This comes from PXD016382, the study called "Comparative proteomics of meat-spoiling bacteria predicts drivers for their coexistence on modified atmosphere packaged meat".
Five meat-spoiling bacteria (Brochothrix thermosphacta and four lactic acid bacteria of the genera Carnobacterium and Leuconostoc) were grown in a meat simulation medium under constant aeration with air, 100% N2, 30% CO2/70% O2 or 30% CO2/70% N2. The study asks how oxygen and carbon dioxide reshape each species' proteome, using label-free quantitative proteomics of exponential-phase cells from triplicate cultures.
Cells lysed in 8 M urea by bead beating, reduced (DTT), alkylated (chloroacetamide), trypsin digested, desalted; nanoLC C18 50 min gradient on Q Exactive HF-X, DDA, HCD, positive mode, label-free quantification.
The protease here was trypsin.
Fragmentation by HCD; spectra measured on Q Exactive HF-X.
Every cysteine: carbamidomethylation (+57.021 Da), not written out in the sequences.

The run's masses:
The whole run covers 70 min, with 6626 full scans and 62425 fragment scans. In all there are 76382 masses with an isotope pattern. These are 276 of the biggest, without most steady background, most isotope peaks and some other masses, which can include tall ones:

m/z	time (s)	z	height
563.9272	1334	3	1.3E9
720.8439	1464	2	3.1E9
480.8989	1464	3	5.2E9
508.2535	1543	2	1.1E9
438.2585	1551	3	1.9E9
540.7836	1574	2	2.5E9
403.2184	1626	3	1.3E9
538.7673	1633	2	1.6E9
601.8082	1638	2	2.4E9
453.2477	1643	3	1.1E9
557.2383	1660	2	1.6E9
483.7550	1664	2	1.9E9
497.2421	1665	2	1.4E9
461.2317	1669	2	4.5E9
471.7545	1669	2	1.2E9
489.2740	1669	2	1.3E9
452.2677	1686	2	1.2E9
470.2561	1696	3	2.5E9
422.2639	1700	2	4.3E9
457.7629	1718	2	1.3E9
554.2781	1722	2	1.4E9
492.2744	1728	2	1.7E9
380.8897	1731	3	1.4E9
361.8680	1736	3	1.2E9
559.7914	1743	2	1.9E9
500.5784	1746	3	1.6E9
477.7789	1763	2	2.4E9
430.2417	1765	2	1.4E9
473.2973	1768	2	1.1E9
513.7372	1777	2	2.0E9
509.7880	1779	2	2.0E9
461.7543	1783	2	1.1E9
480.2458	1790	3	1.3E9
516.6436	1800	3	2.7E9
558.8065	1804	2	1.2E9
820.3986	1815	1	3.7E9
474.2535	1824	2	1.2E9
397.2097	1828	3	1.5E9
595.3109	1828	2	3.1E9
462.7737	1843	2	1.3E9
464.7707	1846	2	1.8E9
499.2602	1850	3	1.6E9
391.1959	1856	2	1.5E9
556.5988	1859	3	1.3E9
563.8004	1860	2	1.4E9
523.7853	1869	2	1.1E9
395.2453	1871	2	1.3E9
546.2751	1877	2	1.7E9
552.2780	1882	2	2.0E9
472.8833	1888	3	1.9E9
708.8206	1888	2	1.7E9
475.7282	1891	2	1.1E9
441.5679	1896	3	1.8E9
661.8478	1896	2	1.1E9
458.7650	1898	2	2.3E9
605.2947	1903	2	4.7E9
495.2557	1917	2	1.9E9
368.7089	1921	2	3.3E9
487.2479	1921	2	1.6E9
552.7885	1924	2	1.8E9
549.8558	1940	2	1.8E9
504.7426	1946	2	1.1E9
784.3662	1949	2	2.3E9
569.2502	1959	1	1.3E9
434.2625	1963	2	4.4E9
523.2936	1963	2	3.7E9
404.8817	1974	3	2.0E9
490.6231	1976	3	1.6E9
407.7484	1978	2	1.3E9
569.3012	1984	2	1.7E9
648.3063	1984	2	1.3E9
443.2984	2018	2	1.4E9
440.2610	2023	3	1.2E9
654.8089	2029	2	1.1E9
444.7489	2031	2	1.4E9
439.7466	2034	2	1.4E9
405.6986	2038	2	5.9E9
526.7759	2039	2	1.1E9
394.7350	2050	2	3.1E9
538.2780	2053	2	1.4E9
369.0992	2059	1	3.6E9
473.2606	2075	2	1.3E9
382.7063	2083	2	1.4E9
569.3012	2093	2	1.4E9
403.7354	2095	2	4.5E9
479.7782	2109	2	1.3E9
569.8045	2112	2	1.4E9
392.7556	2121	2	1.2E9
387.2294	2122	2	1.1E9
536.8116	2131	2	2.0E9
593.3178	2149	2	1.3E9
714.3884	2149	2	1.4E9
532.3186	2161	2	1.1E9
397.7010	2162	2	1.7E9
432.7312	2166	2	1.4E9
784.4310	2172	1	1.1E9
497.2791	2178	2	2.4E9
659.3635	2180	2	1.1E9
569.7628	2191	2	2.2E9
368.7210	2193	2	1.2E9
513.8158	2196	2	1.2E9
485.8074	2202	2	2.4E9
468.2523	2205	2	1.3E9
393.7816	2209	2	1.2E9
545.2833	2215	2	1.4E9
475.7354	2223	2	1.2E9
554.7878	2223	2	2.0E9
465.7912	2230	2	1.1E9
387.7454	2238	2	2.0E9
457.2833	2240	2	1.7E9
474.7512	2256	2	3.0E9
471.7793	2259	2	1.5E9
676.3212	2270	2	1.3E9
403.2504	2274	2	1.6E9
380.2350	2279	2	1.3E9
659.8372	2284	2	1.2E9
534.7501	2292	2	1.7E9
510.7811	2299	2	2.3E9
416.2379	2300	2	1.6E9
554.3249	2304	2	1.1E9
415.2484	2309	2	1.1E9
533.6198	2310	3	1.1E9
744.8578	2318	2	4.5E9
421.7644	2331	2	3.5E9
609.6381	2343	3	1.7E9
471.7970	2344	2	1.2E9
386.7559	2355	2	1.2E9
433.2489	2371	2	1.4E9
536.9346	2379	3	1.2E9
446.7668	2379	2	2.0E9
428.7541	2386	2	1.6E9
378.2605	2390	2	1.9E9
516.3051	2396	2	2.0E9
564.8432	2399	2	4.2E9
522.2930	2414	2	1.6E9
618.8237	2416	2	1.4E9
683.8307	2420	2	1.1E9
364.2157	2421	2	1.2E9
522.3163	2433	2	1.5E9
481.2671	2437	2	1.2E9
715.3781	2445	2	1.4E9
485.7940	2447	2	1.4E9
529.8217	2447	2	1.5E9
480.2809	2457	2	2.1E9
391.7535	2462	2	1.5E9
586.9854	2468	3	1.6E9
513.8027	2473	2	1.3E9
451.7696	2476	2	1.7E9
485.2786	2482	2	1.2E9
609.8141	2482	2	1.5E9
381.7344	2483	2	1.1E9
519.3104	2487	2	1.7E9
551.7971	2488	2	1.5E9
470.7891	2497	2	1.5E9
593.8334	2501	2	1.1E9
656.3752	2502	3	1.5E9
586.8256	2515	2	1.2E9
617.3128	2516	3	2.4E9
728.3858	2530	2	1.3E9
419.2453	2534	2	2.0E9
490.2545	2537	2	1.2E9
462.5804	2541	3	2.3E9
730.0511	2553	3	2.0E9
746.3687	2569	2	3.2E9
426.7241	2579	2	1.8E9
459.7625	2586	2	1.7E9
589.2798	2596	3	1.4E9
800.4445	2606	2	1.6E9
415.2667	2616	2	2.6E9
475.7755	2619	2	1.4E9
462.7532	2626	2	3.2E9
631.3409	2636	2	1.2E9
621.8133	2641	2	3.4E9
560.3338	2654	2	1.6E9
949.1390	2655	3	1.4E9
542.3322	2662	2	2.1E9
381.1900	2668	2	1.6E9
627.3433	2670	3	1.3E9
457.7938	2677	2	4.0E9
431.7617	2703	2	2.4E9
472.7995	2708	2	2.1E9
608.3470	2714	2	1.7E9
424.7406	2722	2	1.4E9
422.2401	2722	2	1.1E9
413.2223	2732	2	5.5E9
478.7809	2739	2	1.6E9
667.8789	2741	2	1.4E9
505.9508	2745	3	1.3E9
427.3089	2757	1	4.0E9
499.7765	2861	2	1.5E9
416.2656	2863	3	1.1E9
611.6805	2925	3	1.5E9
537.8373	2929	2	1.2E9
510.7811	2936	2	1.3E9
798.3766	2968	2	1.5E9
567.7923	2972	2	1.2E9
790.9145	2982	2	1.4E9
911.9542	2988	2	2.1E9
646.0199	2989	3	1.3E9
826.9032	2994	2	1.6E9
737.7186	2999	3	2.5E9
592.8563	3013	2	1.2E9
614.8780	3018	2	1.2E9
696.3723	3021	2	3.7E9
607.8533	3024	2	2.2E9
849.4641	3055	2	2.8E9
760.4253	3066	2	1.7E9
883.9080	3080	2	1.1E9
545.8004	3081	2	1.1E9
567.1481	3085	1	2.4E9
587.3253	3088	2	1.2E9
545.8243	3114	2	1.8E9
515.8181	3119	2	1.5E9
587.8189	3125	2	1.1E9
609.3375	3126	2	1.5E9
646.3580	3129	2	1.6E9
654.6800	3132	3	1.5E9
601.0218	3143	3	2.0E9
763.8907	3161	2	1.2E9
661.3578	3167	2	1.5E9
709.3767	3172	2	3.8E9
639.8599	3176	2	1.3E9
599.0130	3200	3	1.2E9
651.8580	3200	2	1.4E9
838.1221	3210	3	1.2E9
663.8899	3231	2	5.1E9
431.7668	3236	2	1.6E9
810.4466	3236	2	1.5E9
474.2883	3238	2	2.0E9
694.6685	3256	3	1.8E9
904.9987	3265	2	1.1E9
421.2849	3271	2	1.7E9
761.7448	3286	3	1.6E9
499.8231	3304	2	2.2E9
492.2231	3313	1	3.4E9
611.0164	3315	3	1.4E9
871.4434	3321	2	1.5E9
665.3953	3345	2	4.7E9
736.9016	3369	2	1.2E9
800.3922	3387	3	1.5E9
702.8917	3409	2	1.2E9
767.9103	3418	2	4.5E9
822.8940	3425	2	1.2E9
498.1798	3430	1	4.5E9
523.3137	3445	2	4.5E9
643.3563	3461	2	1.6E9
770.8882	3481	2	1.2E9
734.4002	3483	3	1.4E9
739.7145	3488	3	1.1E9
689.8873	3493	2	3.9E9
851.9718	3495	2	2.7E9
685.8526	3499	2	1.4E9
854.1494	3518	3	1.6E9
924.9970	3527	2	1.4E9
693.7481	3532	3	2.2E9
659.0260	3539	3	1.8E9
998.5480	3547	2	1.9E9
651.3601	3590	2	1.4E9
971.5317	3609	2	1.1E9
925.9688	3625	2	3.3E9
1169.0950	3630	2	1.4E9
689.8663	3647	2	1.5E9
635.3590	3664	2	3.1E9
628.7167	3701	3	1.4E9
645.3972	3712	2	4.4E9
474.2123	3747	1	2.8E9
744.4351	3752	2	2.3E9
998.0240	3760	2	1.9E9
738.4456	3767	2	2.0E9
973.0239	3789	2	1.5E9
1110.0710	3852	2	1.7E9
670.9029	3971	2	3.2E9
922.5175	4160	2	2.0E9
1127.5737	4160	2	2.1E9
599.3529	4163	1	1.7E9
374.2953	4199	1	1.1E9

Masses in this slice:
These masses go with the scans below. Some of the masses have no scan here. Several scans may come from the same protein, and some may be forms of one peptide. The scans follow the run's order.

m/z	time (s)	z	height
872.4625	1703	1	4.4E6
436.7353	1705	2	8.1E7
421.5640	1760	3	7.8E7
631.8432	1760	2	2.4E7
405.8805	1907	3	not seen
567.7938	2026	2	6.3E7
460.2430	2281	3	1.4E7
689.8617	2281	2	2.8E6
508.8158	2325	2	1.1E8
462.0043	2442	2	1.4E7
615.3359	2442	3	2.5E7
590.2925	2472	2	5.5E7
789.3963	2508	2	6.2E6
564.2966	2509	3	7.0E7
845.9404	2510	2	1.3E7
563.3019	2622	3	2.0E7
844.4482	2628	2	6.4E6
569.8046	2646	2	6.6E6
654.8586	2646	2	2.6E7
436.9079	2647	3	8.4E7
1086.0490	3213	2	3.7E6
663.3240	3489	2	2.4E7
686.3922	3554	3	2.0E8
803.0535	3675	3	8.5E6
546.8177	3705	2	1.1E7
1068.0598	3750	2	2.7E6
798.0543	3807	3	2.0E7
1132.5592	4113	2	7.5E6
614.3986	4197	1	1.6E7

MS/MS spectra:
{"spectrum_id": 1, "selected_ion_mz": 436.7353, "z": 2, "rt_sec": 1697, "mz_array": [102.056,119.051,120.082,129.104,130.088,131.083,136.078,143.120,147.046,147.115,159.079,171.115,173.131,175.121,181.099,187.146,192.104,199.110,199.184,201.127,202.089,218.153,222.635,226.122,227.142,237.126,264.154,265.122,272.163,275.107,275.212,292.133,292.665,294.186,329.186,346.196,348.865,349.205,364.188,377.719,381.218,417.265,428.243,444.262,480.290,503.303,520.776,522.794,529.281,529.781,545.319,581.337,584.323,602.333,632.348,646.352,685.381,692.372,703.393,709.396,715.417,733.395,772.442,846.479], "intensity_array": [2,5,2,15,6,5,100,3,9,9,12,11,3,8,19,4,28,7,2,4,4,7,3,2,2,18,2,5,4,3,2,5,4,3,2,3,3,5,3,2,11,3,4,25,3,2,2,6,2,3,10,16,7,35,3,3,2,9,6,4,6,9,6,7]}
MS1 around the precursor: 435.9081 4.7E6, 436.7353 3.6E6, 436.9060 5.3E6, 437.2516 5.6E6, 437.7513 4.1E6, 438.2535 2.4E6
Suggested sequence: YQTVYAK
Confidence: high, 99%
Source protein: S-adenosylmethionine:tRNA ribosyltransferase-isomerase (queA, A0AAW9K4V4)
Interpreted peaks: 147.115 (y1) | 218.153 (y2) | 381.218 (y3) | 480.290 (y4) | 581.337 (y5) | 709.396 (y6) | 292.133 (b2) | 129.104 (y1-H2O) | 130.088 (y1-NH3) | 201.127 (y2-NH3) | 364.188 (y3-NH3) | 692.372 (y6-NH3) | 346.196 (y6-H2O 2+) | 275.107 (b2-NH3) | 136.078 (Y immonium)
Probably mixed in: TGLGTPATR/2 at m/z 437.25, with 159.079 (b2) | 175.121 (y1) | 272.163 (b3) | 329.186 (b4) | 444.262 (y4) | 602.333 (y6) | 715.417 (y7) | 772.442 (y8)

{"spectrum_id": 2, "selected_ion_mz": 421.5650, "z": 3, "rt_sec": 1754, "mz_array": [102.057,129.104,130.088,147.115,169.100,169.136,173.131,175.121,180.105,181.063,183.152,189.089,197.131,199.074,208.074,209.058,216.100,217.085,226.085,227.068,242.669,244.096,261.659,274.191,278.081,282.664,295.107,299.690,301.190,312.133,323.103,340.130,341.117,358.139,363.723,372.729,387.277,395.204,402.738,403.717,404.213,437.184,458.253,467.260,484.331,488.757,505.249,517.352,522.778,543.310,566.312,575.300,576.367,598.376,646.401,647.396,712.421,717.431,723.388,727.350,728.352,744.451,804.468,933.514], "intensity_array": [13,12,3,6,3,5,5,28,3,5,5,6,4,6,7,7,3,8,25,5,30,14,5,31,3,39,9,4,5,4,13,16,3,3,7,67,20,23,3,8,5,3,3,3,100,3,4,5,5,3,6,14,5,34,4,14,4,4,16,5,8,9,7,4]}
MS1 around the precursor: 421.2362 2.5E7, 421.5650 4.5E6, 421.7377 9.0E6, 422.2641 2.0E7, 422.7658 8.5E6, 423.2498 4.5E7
Suggested sequence: LSEESAETLRK
Confidence: fairly high, 90%
Source protein: S-adenosylmethionine:tRNA ribosyltransferase-isomerase (queA, A0AAW9K4V4)
Interpreted peaks: 147.115 (y1) | 517.352 (y4) | 646.401 (y5) | 717.431 (y6) | 804.468 (y7) | 402.738 (y7 2+) | 933.514 (y8) | 467.260 (y8 2+) | 575.300 (y10 2+) | 129.104 (y1-H2O) | 130.088 (y1-NH3) | 458.253 (y8-H2O 2+) | 522.778 (y9-H2O 2+) | 173.131 (a2) | 102.057 (E immonium)
Probably mixed in: ENNPIVR/2 at m/z 421.24, with 175.121 (y1) | 244.096 (b2) | 274.191 (y2) | 358.139 (b3) | 387.277 (y3) | 484.331 (y4) | 598.376 (y5) | 712.421 (y6)

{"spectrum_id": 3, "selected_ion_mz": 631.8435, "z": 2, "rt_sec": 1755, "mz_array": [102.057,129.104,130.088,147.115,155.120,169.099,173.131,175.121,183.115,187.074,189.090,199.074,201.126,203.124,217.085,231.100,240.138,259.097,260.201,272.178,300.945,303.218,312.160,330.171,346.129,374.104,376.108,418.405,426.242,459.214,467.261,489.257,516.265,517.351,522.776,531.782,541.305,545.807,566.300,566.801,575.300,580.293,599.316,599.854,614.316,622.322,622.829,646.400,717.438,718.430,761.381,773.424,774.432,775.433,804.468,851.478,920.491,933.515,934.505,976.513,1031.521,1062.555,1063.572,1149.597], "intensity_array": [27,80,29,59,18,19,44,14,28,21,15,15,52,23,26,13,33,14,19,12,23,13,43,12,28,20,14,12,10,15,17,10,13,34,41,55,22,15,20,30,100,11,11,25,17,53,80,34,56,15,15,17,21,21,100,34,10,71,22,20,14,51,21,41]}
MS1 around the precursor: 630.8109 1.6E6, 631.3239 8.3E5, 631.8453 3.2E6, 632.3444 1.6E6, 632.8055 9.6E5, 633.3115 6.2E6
The same neutral mass as scan 2, in a different charge state and at about the same time. Shared peaks include scan 2's y1, y4, y5, y6, y7, y8, y8 2+ and y10 2+.
Suggested sequence: LSEESAETLRK
Confidence: high, 99%
Source protein: S-adenosylmethionine:tRNA ribosyltransferase-isomerase (queA, A0AAW9K4V4)
Interpreted peaks: 147.115 (y1) | 303.218 (y2) | 517.351 (y4) | 646.400 (y5) | 717.438 (y6) | 804.468 (y7) | 933.515 (y8) | 467.261 (y8 2+) | 1062.555 (y9) | 531.782 (y9 2+) | 1149.597 (y10) | 575.300 (y10 2+) | 201.126 (b2) | 330.171 (b3) | 459.214 (b4) | 129.104 (y1-H2O) | 130.088 (y1-NH3) | 522.776 (y9-H2O 2+) | 566.300 (y10-H2O 2+) | 183.115 (b2-H2O) | 312.160 (b3-H2O) | 173.131 (a2) | 622.829 (precursor-H2O 2+) | 189.090 (internal SE-CO) | 199.074 (internal SE-H2O) | 217.085 (internal SE) | 231.100 (internal ET) | 259.097 (internal EE) | 346.129 (internal SEE) | 102.057 (E immonium)

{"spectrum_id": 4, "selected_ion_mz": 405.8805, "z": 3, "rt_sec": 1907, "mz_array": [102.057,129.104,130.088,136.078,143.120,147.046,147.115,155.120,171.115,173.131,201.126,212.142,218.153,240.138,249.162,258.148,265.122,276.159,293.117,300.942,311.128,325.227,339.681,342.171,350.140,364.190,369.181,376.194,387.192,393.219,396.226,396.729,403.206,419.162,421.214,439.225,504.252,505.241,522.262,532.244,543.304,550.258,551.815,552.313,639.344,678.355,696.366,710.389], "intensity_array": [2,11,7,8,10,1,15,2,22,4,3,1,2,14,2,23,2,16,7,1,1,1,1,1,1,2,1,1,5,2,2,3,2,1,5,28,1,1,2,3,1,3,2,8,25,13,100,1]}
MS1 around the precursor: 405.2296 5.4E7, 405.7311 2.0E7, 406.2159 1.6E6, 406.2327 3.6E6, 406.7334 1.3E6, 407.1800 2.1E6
Suggested sequence: none found

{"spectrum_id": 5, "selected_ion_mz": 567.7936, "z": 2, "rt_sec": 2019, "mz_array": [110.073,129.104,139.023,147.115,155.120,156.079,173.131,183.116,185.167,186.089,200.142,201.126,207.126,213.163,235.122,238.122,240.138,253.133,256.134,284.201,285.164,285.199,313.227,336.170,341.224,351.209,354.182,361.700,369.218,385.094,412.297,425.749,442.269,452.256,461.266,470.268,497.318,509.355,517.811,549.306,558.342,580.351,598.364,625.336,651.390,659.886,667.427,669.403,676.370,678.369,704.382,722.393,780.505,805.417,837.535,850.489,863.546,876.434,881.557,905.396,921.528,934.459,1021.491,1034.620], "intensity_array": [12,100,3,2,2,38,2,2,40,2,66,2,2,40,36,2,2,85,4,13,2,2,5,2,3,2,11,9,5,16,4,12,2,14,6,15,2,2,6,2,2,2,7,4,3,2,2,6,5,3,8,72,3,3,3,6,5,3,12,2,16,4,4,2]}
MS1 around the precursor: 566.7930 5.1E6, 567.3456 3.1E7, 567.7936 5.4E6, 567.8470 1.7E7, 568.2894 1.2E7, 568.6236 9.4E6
Compared with scan 3, this peptide measures about 128.10 Da lighter. Recurring here: scan 3's b2. Moved by the same mass: that scan's y7 to 676.370 (y6 here), y8 to 805.417 (y7 here), y9 to 934.459 (y8 here), y10 to 1021.491 (y9 here).
Suggested sequence: LSEESAETLR
Confidence: fairly high, 90%
Source protein: S-adenosylmethionine:tRNA ribosyltransferase-isomerase (queA, A0AAW9K4V4)
Interpreted peaks: 676.370 (y6) | 805.417 (y7) | 934.459 (y8) | 1021.491 (y9) | 201.126 (b2) | 183.116 (b2-H2O) | 173.131 (a2)

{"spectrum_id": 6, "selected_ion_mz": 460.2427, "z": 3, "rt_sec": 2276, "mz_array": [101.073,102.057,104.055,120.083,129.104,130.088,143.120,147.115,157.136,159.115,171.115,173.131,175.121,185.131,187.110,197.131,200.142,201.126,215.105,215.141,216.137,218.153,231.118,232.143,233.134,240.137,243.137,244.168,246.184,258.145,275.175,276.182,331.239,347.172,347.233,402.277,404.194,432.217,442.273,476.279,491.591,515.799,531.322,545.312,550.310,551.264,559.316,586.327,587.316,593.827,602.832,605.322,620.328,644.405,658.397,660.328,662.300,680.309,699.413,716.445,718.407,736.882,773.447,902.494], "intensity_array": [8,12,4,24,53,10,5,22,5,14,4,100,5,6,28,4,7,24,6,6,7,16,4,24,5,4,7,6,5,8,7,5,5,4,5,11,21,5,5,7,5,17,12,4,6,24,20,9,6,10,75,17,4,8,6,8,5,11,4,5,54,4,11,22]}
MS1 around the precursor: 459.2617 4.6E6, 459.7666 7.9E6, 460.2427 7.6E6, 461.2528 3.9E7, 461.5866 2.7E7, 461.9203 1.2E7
Suggested sequence: AKVGTEIEFGDGR
Confidence: high, 99%
Source protein: S-adenosylmethionine:tRNA ribosyltransferase-isomerase (queA, A0AAW9K4V4)
Interpreted peaks: 175.121 (y1) | 232.143 (y2) | 347.172 (y3) | 404.194 (y4) | 551.264 (y5) | 680.309 (y6) | 200.142 (b2) | 586.327 (b6) | 699.413 (b7) | 662.300 (y6-H2O) | 102.057 (E immonium) | 120.083 (F immonium)

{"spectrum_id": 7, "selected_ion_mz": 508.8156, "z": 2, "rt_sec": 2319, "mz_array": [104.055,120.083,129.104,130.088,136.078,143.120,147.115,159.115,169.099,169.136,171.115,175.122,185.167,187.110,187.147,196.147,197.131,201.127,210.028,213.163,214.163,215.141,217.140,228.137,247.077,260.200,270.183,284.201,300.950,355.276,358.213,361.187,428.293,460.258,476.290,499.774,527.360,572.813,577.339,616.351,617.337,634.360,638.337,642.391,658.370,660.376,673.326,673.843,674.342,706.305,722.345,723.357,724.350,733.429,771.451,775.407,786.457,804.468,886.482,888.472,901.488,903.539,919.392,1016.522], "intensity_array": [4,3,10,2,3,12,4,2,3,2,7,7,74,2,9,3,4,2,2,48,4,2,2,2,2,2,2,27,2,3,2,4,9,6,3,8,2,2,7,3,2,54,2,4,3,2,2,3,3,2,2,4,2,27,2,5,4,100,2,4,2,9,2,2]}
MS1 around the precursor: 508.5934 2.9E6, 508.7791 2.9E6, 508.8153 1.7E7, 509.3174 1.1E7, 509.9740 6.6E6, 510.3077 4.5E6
Suggested sequence: IVAVGTTSIR
Confidence: high, 99%
Source protein: S-adenosylmethionine:tRNA ribosyltransferase-isomerase (queA, A0AAW9K4V4)
Interpreted peaks: 175.122 (y1) | 476.290 (y4) | 577.339 (y5) | 634.360 (y6) | 733.429 (y7) | 804.468 (y8) | 903.539 (y9) | 213.163 (b2) | 284.201 (b3) | 642.391 (b7) | 358.213 (y3-NH3) | 616.351 (y6-H2O) | 617.337 (y6-NH3) | 786.457 (y8-H2O) | 185.167 (a2) | 143.120 (internal VA-CO) | 171.115 (internal VA) | 201.127 (internal SI) | 228.137 (internal AVG) | 270.183 (internal VAV)

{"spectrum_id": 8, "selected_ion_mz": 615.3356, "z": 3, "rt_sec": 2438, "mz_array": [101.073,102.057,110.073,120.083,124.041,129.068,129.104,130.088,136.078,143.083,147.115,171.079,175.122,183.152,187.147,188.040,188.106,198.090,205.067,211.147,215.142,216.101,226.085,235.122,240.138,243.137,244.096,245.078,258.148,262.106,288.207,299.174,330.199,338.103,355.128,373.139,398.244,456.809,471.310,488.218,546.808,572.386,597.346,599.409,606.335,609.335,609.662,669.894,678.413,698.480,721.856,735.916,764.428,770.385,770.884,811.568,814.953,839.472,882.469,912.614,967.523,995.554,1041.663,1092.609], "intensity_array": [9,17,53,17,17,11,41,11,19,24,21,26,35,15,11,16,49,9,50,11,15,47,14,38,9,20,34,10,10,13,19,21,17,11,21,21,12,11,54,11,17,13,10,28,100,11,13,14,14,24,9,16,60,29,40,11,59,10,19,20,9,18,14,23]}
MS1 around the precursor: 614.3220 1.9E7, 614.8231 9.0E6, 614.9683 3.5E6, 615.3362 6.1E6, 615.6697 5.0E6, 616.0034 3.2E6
Suggested sequence: NTTGDQWETLVKPAKR
Confidence: high, 99%
Source protein: S-adenosylmethionine:tRNA ribosyltransferase-isomerase (queA, A0AAW9K4V4)
Interpreted peaks: 175.122 (y1) | 471.310 (y4) | 599.409 (y5) | 698.480 (y6) | 811.568 (y7) | 912.614 (y8) | 456.809 (y8 2+) | 1041.663 (y9) | 735.916 (y12 2+) | 764.428 (y13 2+) | 814.953 (y14 2+) | 216.101 (b2) | 669.894 (y11-NH3 2+) | 198.090 (b2-H2O) | 188.106 (a2) | 609.335 (precursor-H2O 3+) | 609.662 (precursor-NH3 3+) | 101.073 (Q immonium) | 102.057 (E immonium)

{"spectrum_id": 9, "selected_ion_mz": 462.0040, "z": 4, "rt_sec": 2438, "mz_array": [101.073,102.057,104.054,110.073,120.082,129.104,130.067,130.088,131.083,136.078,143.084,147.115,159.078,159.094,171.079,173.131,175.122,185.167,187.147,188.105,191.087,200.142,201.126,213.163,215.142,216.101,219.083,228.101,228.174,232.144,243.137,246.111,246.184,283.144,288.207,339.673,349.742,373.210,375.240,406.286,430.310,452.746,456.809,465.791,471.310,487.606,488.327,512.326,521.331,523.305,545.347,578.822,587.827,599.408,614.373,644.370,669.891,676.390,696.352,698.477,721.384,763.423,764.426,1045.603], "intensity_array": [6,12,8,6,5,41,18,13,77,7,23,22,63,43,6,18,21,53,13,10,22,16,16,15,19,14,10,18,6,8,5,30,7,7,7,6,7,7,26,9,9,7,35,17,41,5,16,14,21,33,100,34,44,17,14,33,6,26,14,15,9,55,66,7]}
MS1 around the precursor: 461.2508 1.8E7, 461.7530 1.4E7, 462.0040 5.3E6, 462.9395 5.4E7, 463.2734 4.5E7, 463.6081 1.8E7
Suggested sequence: NTTGDQWETLVKPAKR as its M+1 isotope
Confidence: high, 99%
Source protein: S-adenosylmethionine:tRNA ribosyltransferase-isomerase (queA, A0AAW9K4V4)
Interpreted peaks: 175.122 (y1) | 471.310 (y4) | 599.408 (y5) | 698.477 (y6) | 349.742 (y6 2+) | 406.286 (y7 2+) | 456.809 (y8 2+) | 521.331 (y9 2+) | 614.373 (y10 2+) | 764.426 (y13 2+) | 216.101 (b2) | 512.326 (y9-H2O 2+) | 669.891 (y11-NH3 2+) | 188.105 (a2) | 101.073 (Q immonium) | 102.057 (E immonium) | 159.094 (W immonium)

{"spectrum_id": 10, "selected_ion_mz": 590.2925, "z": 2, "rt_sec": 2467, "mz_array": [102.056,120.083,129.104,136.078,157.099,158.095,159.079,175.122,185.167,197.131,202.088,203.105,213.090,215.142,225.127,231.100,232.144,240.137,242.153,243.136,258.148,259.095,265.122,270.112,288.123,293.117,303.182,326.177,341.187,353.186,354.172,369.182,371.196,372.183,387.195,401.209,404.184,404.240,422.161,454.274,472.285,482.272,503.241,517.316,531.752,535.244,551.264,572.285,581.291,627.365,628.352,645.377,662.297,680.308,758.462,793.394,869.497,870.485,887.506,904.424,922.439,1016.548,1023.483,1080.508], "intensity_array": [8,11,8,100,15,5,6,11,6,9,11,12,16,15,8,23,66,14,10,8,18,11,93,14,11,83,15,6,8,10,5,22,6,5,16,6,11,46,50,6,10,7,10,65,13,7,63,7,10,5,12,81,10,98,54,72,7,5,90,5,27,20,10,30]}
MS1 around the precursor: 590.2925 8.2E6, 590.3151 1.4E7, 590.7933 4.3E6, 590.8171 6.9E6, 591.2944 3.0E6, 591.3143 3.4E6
Compared with scan 6, this peptide measures about 199.14 Da lighter. Recurring here: that scan's y1, y2, y5 and y6. Shifted by that mass: that scan's b6 to 387.195 (b4 here).
Suggested sequence: VGTEIEFGDGR
Confidence: high, 99%
Source protein: S-adenosylmethionine:tRNA ribosyltransferase-isomerase (queA, A0AAW9K4V4)
Interpreted peaks: 175.122 (y1) | 232.144 (y2) | 551.264 (y5) | 680.308 (y6) | 793.394 (y7) | 922.439 (y8) | 1023.483 (y9) | 1080.508 (y10) | 157.099 (b2) | 258.148 (b3) | 387.195 (b4) | 158.095 (y1-NH3) | 662.297 (y6-H2O) | 904.424 (y8-H2O) | 503.241 (y9-H2O 2+) | 531.752 (y10-H2O 2+) | 240.137 (b3-H2O) | 369.182 (b4-H2O) | 482.272 (b5-H2O) | 129.104 (a2) | 581.291 (precursor-H2O 2+) | 270.112 (internal GTE-H2O) | 288.123 (internal GTE) | 354.172 (internal EIE-H2O) | 372.183 (internal EIE) | 401.209 (internal GTEI) | 102.056 (E immonium) | 120.083 (F immonium)

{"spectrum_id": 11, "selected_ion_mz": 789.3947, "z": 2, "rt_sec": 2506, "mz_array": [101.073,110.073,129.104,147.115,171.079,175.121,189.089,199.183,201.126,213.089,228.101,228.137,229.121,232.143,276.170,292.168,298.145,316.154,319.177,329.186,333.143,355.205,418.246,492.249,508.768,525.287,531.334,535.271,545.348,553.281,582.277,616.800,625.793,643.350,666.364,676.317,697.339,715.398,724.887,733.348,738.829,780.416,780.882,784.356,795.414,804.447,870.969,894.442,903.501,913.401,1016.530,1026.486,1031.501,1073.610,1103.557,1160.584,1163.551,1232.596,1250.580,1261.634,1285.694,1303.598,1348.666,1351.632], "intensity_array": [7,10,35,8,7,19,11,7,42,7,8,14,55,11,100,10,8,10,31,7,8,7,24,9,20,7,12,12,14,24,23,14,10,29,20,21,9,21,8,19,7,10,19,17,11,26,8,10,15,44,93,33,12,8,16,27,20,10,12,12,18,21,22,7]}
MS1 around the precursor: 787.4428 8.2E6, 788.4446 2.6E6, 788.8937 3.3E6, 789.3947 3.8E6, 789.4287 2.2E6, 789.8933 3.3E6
Suggested sequence: LAAYQHAIDEQYR
Confidence: medium, 65%
Source protein: S-adenosylmethionine:tRNA ribosyltransferase-isomerase (queA, A0AAW9K4V4), if the peptide is right
Interpreted peaks: 175.121 (y1) | 894.442 (y7) | 1031.501 (y8) | 697.339 (y11 2+) | 780.882 (precursor-NH3 2+) | 101.073 (Q immonium) | 110.073 (H immonium)

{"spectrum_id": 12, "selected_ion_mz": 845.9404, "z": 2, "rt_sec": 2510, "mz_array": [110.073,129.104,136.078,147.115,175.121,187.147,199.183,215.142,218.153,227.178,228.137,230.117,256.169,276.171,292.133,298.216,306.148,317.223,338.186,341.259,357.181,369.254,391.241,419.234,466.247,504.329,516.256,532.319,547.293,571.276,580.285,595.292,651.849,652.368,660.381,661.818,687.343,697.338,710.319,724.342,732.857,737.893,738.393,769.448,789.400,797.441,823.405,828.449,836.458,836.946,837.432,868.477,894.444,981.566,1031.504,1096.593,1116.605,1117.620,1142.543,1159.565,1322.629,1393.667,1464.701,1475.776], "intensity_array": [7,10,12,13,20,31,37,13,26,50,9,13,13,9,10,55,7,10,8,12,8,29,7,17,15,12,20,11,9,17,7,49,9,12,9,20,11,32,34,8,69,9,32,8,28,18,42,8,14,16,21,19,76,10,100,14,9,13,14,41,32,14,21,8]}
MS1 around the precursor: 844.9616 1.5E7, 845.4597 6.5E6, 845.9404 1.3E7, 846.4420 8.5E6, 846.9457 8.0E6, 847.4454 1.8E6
Suggested sequence: ILAAYQHAIDEQYR
Confidence: high, 99%
Source protein: S-adenosylmethionine:tRNA ribosyltransferase-isomerase (queA, A0AAW9K4V4)
Interpreted peaks: 175.121 (y1) | 338.186 (y2) | 466.247 (y3) | 595.292 (y4) | 710.319 (y5) | 823.405 (y6) | 894.444 (y7) | 1031.504 (y8) | 516.256 (y8 2+) | 1159.565 (y9) | 580.285 (y9 2+) | 1322.629 (y10) | 661.818 (y10 2+) | 1393.667 (y11) | 697.338 (y11 2+) | 1464.701 (y12) | 732.857 (y12 2+) | 789.400 (y13 2+) | 227.178 (b2) | 298.216 (b3) | 369.254 (b4) | 532.319 (b5) | 660.381 (b6) | 797.441 (b7) | 868.477 (b8) | 981.566 (b9) | 1096.593 (b10) | 1142.543 (y9-NH3) | 571.276 (y9-H2O 2+) | 724.342 (y12-NH3 2+) | 199.183 (a2) | 341.259 (a4) | 769.448 (a7) | 837.432 (precursor-NH3 2+) | 256.169 (internal LAA) | 292.133 (internal YQ) | 306.148 (internal AAY) | 419.234 (internal LAAY) | 110.073 (H immonium) | 136.078 (Y immonium)

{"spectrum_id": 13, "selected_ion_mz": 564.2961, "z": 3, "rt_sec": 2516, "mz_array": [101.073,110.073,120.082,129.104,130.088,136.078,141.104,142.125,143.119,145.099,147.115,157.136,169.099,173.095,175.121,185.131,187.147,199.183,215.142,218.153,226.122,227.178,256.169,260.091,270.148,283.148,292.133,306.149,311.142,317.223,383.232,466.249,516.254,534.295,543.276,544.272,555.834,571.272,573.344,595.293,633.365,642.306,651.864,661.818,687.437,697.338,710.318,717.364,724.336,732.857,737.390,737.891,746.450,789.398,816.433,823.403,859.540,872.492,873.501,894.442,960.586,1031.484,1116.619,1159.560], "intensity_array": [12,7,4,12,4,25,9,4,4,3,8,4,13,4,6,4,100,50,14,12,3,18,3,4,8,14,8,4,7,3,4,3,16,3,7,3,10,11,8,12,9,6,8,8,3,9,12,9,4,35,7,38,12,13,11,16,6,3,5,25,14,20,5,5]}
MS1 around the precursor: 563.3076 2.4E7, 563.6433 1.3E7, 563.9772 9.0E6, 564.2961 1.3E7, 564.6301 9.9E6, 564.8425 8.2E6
The same neutral mass as scan 12, in a different charge state and at about the same time. Shared peaks include scan 12's y6, y7, y8 2+, y9, y10 2+, y11 2+, y12 2+ and y13 2+.
Suggested sequence: ILAAYQHAIDEQYR
Confidence: high, 99%
Source protein: S-adenosylmethionine:tRNA ribosyltransferase-isomerase (queA, A0AAW9K4V4)
Interpreted peaks: 175.121 (y1) | 466.249 (y3) | 595.293 (y4) | 710.318 (y5) | 823.403 (y6) | 894.442 (y7) | 516.254 (y8 2+) | 1159.560 (y9) | 661.818 (y10 2+) | 697.338 (y11 2+) | 732.857 (y12 2+) | 789.398 (y13 2+) | 227.178 (b2) | 724.336 (y12-NH3 2+) | 199.183 (a2) | 157.136 (internal LA-CO) | 185.131 (internal LA) | 256.169 (internal LAA) | 292.133 (internal YQ) | 306.149 (internal AAY) | 101.073 (Q immonium) | 110.073 (H immonium) | 136.078 (Y immonium)

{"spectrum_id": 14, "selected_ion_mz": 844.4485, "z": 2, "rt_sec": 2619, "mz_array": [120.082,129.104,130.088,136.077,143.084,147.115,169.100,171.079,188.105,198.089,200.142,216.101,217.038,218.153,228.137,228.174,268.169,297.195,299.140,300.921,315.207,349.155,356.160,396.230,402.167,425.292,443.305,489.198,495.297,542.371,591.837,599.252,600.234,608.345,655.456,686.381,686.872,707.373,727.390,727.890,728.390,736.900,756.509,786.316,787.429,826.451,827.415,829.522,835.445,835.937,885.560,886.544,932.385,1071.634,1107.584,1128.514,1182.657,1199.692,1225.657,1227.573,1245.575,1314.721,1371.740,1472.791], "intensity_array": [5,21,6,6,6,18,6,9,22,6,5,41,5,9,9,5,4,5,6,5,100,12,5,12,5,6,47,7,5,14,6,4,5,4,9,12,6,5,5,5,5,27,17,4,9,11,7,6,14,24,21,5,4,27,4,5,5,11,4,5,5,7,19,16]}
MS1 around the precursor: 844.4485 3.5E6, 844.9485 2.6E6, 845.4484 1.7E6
Against scan 8, the neutral mass is about 156.10 Da lighter. The peaks in common include scan 8's b2. Shifted by that mass: that scan's y4 to 315.207 (y3 here), y5 to 443.305 (y4 here), y6 to 542.371 (y5 here), y7 to 655.456 (y6 here), y8 to 756.509 (y7 here).
Suggested sequence: NTTGDQWETLVKPAK
Confidence: high, 99%
Source protein: S-adenosylmethionine:tRNA ribosyltransferase-isomerase (queA, A0AAW9K4V4)
Interpreted peaks: 147.115 (y1) | 218.153 (y2) | 315.207 (y3) | 443.305 (y4) | 542.371 (y5) | 655.456 (y6) | 756.509 (y7) | 885.560 (y8) | 1071.634 (y9) | 1199.692 (y10) | 1314.721 (y11) | 1371.740 (y12) | 686.381 (y12 2+) | 1472.791 (y13) | 736.900 (y13 2+) | 787.429 (y14 2+) | 216.101 (b2) | 489.198 (b5) | 932.385 (b8) | 129.104 (y1-H2O) | 130.088 (y1-NH3) | 200.142 (y2-H2O) | 297.195 (y3-H2O) | 425.292 (y4-H2O) | 1182.657 (y10-NH3) | 591.837 (y10-NH3 2+) | 727.890 (y13-H2O 2+) | 728.390 (y13-NH3 2+) | 198.089 (b2-H2O) | 299.140 (b3-H2O) | 356.160 (b4-H2O) | 599.252 (b6-H2O) | 600.234 (b6-NH3) | 786.316 (b7-NH3) | 1128.514 (b10-H2O) | 1227.573 (b11-H2O) | 188.105 (a2) | 835.445 (precursor-H2O 2+) | 835.937 (precursor-NH3 2+) | 169.100 (internal PA) | 228.174 (internal VK) | 402.167 (internal TGDQ)

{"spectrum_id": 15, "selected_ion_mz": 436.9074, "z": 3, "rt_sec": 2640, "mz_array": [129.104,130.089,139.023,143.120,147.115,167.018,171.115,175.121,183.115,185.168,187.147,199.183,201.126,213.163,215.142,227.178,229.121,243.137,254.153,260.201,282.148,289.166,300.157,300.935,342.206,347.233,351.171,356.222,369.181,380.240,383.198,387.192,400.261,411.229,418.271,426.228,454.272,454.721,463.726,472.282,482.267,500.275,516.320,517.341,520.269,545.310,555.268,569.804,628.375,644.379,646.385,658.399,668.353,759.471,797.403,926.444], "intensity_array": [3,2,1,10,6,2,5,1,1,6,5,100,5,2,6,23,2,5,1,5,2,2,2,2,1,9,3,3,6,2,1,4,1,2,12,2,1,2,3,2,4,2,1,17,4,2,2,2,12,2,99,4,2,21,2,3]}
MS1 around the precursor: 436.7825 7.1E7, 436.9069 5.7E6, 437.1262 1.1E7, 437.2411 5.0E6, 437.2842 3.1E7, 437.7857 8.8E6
Suggested sequence: AVVLEELEHGGR
Confidence: fairly high, 90%
Source protein: S-adenosylmethionine:tRNA ribosyltransferase-isomerase (queA, A0AAW9K4V4)
Interpreted peaks: 175.121 (y1) | 289.166 (y3) | 426.228 (y4) | 555.268 (y5) | 668.353 (y6) | 797.403 (y7) | 926.444 (y8) | 463.726 (y8 2+) | 520.269 (y9 2+) | 569.804 (y10 2+) | 171.115 (b2) | 454.721 (y8-H2O 2+) | 143.120 (a2)

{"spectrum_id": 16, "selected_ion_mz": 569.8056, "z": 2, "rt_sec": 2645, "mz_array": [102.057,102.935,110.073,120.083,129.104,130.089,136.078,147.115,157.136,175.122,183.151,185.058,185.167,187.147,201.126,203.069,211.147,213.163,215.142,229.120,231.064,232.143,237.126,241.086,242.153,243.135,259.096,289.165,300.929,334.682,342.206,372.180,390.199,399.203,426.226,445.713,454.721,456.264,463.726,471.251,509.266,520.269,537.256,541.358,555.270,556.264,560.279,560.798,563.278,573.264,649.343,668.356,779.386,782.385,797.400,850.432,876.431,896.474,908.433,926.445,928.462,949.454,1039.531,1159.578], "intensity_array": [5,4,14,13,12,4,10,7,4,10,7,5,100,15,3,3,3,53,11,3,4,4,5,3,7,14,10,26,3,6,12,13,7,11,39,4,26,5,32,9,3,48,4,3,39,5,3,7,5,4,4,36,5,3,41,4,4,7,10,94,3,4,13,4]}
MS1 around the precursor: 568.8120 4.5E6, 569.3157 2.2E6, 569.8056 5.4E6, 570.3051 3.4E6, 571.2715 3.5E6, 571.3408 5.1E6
Relative to scan 15, the neutral mass is about 170.10 Da lighter. The two peak together, so the shorter may have broken off the longer in the ion source. Shared peaks include that scan's y3, y4, y5, y6, y7, y8, y8 2+ and y9 2+.
Suggested sequence: VLEELEHGGR
Confidence: high, 99%
Source protein: S-adenosylmethionine:tRNA ribosyltransferase-isomerase (queA, A0AAW9K4V4)
Interpreted peaks: 175.122 (y1) | 232.143 (y2) | 289.165 (y3) | 426.226 (y4) | 555.270 (y5) | 668.356 (y6) | 334.682 (y6 2+) | 797.400 (y7) | 399.203 (y7 2+) | 926.445 (y8) | 463.726 (y8 2+) | 1039.531 (y9) | 520.269 (y9 2+) | 213.163 (b2) | 342.206 (b3) | 471.251 (b4) | 537.256 (y5-H2O) | 779.386 (y7-H2O) | 390.199 (y7-H2O 2+) | 908.433 (y8-H2O) | 454.721 (y8-H2O 2+) | 185.167 (a2) | 560.798 (precursor-H2O 2+) | 215.142 (internal LE-CO) | 241.086 (internal EE-H2O) | 243.135 (internal LE) | 259.096 (internal EE) | 372.180 (internal LEE) | 102.057 (E immonium) | 110.073 (H immonium)

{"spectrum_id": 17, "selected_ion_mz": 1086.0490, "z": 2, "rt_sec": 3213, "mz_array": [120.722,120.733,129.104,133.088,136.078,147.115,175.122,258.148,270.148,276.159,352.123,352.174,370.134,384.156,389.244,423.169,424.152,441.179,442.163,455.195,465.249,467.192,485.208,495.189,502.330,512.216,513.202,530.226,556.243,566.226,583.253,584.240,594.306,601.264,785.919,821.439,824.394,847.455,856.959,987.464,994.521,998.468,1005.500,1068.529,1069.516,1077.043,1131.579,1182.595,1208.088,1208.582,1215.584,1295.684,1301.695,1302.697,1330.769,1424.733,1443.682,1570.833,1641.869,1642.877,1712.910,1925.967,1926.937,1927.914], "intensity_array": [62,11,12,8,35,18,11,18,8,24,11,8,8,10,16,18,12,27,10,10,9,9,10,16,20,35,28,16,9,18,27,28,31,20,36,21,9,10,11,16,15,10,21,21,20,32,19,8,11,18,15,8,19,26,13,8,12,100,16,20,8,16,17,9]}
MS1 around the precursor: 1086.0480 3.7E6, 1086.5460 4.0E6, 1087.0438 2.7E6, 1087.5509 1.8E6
Suggested sequence: ENGSAAAPTAGLHFTEDLLEK
Confidence: high, 99%
Source protein: S-adenosylmethionine:tRNA ribosyltransferase-isomerase (queA, A0AAW9K4V4)
Interpreted peaks: 147.115 (y1) | 276.159 (y2) | 389.244 (y3) | 502.330 (y4) | 847.455 (y7) | 994.521 (y8) | 1131.579 (y9) | 1301.695 (y11) | 1570.833 (y14) | 785.919 (y14 2+) | 1641.869 (y15) | 821.439 (y15 2+) | 1712.910 (y16) | 856.959 (y16 2+) | 530.226 (b6) | 601.264 (b7) | 129.104 (y1-H2O) | 258.148 (y2-H2O) | 441.179 (b5-H2O) | 442.163 (b5-NH3) | 512.216 (b6-H2O) | 513.202 (b6-NH3) | 583.253 (b7-H2O) | 584.240 (b7-NH3) | 1077.043 (precursor-H2O 2+) | 270.148 (internal APT) | 1302.697 (y11 iso1) | 1642.877 (y15 iso1)

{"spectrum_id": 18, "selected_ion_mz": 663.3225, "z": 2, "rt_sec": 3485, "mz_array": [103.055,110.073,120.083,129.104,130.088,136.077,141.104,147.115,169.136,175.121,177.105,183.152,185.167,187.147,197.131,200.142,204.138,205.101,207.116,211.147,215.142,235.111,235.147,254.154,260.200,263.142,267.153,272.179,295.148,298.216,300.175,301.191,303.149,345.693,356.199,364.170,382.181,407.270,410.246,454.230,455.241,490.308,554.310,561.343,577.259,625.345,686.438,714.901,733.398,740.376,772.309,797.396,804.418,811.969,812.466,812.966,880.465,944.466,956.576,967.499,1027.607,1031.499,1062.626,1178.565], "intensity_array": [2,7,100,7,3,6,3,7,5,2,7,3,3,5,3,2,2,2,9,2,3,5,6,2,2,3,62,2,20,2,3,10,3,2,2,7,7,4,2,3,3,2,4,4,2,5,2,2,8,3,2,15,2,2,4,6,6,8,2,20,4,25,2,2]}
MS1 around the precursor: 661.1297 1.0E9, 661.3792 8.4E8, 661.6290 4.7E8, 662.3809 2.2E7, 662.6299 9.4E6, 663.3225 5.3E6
Suggested sequence: FFSFGDAM[Oxidation]FIK
Confidence: high, 99%
Source protein: S-adenosylmethionine:tRNA ribosyltransferase-isomerase (queA, A0AAW9K4V4)
Interpreted peaks: 147.115 (y1) | 260.200 (y2) | 407.270 (y3) | 554.310 (y4) | 625.345 (y5) | 740.376 (y6) | 797.396 (y7) | 944.466 (y8) | 1031.499 (y9) | 1178.565 (y10) | 295.148 (b2) | 382.181 (b3) | 129.104 (y1-H2O) | 130.088 (y1-NH3) | 490.308 (y4-CH4SO) | 561.343 (y5-CH4SO) | 733.398 (y7-CH4SO) | 880.465 (y8-CH4SO) | 967.499 (y9-CH4SO) | 364.170 (b3-H2O) | 267.153 (a2) | 177.105 (internal FG-CO) | 205.101 (internal FG) | 207.116 (internal FS-CO) | 235.111 (internal FS) | 120.083 (F immonium)

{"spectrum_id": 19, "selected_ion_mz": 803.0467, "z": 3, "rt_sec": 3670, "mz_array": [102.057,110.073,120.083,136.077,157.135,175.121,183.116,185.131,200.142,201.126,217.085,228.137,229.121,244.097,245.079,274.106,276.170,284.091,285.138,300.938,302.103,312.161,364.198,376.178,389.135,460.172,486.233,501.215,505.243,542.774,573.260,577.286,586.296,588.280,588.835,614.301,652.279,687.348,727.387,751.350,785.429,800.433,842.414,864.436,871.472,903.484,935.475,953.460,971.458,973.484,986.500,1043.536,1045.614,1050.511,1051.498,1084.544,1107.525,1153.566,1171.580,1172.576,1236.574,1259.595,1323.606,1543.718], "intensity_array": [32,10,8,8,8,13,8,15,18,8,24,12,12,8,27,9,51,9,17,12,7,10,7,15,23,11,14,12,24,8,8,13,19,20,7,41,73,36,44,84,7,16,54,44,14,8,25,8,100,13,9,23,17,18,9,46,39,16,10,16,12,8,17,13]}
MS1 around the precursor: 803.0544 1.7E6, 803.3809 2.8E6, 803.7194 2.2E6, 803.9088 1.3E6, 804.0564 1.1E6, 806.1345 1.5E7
Suggested sequence: HFTDILDELSEGDALVM[Oxidation]NDTR
Confidence: fairly high, 90%
Source protein: S-adenosylmethionine:tRNA ribosyltransferase-isomerase (queA, A0AAW9K4V4)
Interpreted peaks: 175.121 (y1) | 276.170 (y2) | 505.243 (y4) | 652.279 (y5) | 751.350 (y6) | 376.178 (y6 2+) | 864.436 (y7) | 935.475 (y8) | 1050.511 (y9) | 1107.525 (y10) | 1236.574 (y11) | 1323.606 (y12) | 285.138 (b2) | 501.215 (b4) | 614.301 (b5) | 727.387 (b6) | 364.198 (b6 2+) | 842.414 (b7) | 971.458 (b8) | 486.233 (b8 2+) | 1084.544 (b9) | 542.774 (b9 2+) | 1171.580 (b10) | 586.296 (b10 2+) | 1543.718 (b14) | 588.280 (y5-CH4SO) | 687.348 (y6-CH4SO) | 800.433 (y7-CH4SO) | 871.472 (y8-CH4SO) | 986.500 (y9-CH4SO) | 1172.576 (y11-CH4SO) | 1259.595 (y12-CH4SO) | 1153.566 (b10-H2O) | 577.286 (b10-H2O 2+) | 157.135 (internal AL-CO) | 183.116 (internal LS-H2O) | 185.131 (internal AL) | 201.126 (internal LS) | 217.085 (internal TD) | 229.121 (internal DI) | 244.097 (internal GDA) | 245.079 (internal DE) | 274.106 (internal SEG) | 284.091 (internal EGD-H2O) | 302.103 (internal EGD) | 389.135 (internal SEGD) | 102.057 (E immonium) | 110.073 (H immonium) | 120.083 (F immonium)

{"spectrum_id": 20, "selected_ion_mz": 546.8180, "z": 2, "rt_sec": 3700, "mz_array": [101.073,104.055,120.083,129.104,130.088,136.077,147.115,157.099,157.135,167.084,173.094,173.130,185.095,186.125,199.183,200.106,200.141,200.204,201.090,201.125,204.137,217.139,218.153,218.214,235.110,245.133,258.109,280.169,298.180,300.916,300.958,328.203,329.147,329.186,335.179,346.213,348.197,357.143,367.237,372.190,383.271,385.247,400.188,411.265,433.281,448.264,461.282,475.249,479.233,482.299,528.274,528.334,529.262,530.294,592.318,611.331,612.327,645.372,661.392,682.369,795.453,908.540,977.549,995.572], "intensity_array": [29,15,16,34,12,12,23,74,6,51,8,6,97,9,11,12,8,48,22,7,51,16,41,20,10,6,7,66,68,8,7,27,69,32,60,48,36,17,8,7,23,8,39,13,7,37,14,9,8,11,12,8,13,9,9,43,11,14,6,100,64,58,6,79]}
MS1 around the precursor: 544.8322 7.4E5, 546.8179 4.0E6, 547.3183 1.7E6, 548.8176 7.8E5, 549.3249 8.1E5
Suggested sequence: unknown

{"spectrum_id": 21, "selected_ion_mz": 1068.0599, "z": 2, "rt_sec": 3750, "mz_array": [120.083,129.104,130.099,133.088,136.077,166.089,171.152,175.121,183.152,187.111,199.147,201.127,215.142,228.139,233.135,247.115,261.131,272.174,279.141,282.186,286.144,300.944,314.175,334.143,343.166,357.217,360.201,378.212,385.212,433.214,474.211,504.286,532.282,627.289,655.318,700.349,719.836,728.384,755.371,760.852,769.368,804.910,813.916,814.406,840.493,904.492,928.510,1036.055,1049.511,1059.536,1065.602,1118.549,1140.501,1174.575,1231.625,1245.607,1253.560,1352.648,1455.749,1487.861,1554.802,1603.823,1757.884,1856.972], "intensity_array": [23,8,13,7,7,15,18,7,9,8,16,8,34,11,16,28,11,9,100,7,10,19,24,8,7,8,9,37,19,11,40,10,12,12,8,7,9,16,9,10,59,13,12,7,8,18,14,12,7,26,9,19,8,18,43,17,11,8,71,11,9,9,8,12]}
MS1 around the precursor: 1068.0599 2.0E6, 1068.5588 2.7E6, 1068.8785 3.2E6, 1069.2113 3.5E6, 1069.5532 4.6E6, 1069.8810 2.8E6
Suggested sequence: VVDAFSTNFHLPQSTLVM[Oxidation]L
Confidence: fairly high, 90%
Source protein: S-adenosylmethionine:tRNA ribosyltransferase-isomerase (queA, A0AAW9K4V4)
Interpreted peaks: 279.141 (y2) | 378.212 (y3) | 904.492 (y8) | 1603.823 (y14) | 199.147 (b2) | 314.175 (b3) | 385.212 (b4) | 532.282 (b5) | 1118.549 (b10) | 1231.625 (b11) | 1856.972 (b17) | 215.142 (y2-CH4SO) | 261.131 (y2-H2O) | 360.201 (y3-H2O) | 840.493 (y8-CH4SO) | 813.916 (b15-H2O 2+) | 814.406 (b15-NH3 2+) | 171.152 (a2) | 357.217 (a4) | 504.286 (a5) | 1036.055 (precursor-CH4SO 2+) | 1059.536 (precursor-NH3 2+) | 286.144 (internal VDA) | 334.143 (internal DAF) | 433.214 (internal VDAF) | 120.083 (F immonium)

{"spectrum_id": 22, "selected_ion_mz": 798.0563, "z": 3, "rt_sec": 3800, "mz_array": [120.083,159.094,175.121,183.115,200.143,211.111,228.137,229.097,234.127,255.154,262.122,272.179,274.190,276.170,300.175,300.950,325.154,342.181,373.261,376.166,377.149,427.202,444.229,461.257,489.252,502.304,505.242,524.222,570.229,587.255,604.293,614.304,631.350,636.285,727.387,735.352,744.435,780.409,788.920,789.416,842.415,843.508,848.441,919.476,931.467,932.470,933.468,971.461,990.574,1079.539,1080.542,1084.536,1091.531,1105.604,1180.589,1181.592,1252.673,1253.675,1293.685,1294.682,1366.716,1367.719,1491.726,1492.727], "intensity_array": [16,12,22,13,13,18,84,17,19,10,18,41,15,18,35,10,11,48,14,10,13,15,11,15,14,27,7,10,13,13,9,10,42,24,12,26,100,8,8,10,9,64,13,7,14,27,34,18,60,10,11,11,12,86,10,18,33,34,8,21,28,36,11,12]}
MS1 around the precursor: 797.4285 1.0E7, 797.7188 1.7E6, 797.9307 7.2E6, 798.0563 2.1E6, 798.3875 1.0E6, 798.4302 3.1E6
Suggested sequence: HFTDILDELSEGDALVMNDTR as its M+1 isotope
Confidence: fairly high, 90%
Source protein: S-adenosylmethionine:tRNA ribosyltransferase-isomerase (queA, A0AAW9K4V4)
Interpreted peaks: 175.121 (y1) | 276.170 (y2) | 505.242 (y4) | 636.285 (y5) | 735.352 (y6) | 848.441 (y7) | 919.476 (y8) | 1091.531 (y10) | 614.304 (b5) | 727.387 (b6) | 842.415 (b7) | 971.461 (b8) | 1084.536 (b9) | 120.083 (F immonium)

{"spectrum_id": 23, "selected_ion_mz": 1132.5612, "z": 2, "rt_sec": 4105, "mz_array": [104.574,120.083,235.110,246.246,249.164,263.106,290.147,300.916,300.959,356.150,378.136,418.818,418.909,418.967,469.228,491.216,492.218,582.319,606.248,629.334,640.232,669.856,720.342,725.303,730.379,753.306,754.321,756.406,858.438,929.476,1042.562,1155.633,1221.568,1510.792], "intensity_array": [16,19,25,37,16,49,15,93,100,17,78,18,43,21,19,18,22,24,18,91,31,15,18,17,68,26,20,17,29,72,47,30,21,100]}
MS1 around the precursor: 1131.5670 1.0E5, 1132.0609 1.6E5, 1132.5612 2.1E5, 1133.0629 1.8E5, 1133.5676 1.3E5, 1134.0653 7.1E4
Suggested sequence: DFDFDLPEELIAQTPLEDR as its M+1 isotope
Confidence: high, 99%
Source protein: S-adenosylmethionine:tRNA ribosyltransferase-isomerase (queA, A0AAW9K4V4)
Interpreted peaks: 290.147 (y2) | 629.334 (y5) | 730.379 (y6) | 858.438 (y7) | 929.476 (y8) | 1042.562 (y9) | 1155.633 (y10) | 1510.792 (y13) | 263.106 (b2) | 378.136 (b3) | 640.232 (b5) | 753.306 (b6) | 235.110 (a2) | 356.150 (internal PEE) | 491.216 (internal DFDL) | 582.319 (internal PEELI) | 120.083 (F immonium)

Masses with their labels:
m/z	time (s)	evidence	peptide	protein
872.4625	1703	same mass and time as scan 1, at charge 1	YQTVYAK	queA
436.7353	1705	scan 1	YQTVYAK	queA
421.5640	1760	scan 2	LSEESAETLRK	queA
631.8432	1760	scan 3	LSEESAETLRK	queA
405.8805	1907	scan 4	no label	-
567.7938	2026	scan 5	LSEESAETLR	queA
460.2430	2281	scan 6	AKVGTEIEFGDGR	queA
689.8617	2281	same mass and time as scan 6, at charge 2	AKVGTEIEFGDGR	queA
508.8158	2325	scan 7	IVAVGTTSIR	queA
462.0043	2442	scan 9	NTTGDQWETLVKPAKR as its M+1 isotope	queA
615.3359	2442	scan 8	NTTGDQWETLVKPAKR	queA
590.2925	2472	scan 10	VGTEIEFGDGR	queA
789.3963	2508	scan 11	LAAYQHAIDEQYR (uncertain)	queA, if the peptide is right
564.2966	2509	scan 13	ILAAYQHAIDEQYR	queA
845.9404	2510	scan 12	ILAAYQHAIDEQYR	queA
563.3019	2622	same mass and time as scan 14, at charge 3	NTTGDQWETLVKPAK	queA
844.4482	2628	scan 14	NTTGDQWETLVKPAK	queA
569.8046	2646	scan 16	VLEELEHGGR	queA
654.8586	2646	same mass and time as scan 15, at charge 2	AVVLEELEHGGR	queA
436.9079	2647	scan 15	AVVLEELEHGGR	queA
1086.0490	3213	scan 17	ENGSAAAPTAGLHFTEDLLEK	queA
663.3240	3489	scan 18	FFSFGDAM[Oxidation]FIK	queA
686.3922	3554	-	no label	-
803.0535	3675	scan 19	HFTDILDELSEGDALVM[Oxidation]NDTR	queA
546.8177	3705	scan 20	no label	-
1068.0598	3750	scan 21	VVDAFSTNFHLPQSTLVM[Oxidation]L	queA
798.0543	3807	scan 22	HFTDILDELSEGDALVMNDTR as its M+1 isotope	queA
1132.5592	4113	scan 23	DFDFDLPEELIAQTPLEDR as its M+1 isotope	queA
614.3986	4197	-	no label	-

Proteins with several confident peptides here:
- Scans 1, 2, 3, 5, 6, 7, 8, 9, 10, 12, 13, 14, 15, 16, 17, 18, 19, 21, 22 and 23: 16 peptides of S-adenosylmethionine:tRNA ribosyltransferase-isomerase (queA, A0AAW9K4V4). These scans cover residues 6-24, 43-63, 87-115, 118-129, 165-192, 232-242, 250-259, 291-309 and 319-343 of its 343 residues. Scan 11 may belong here too.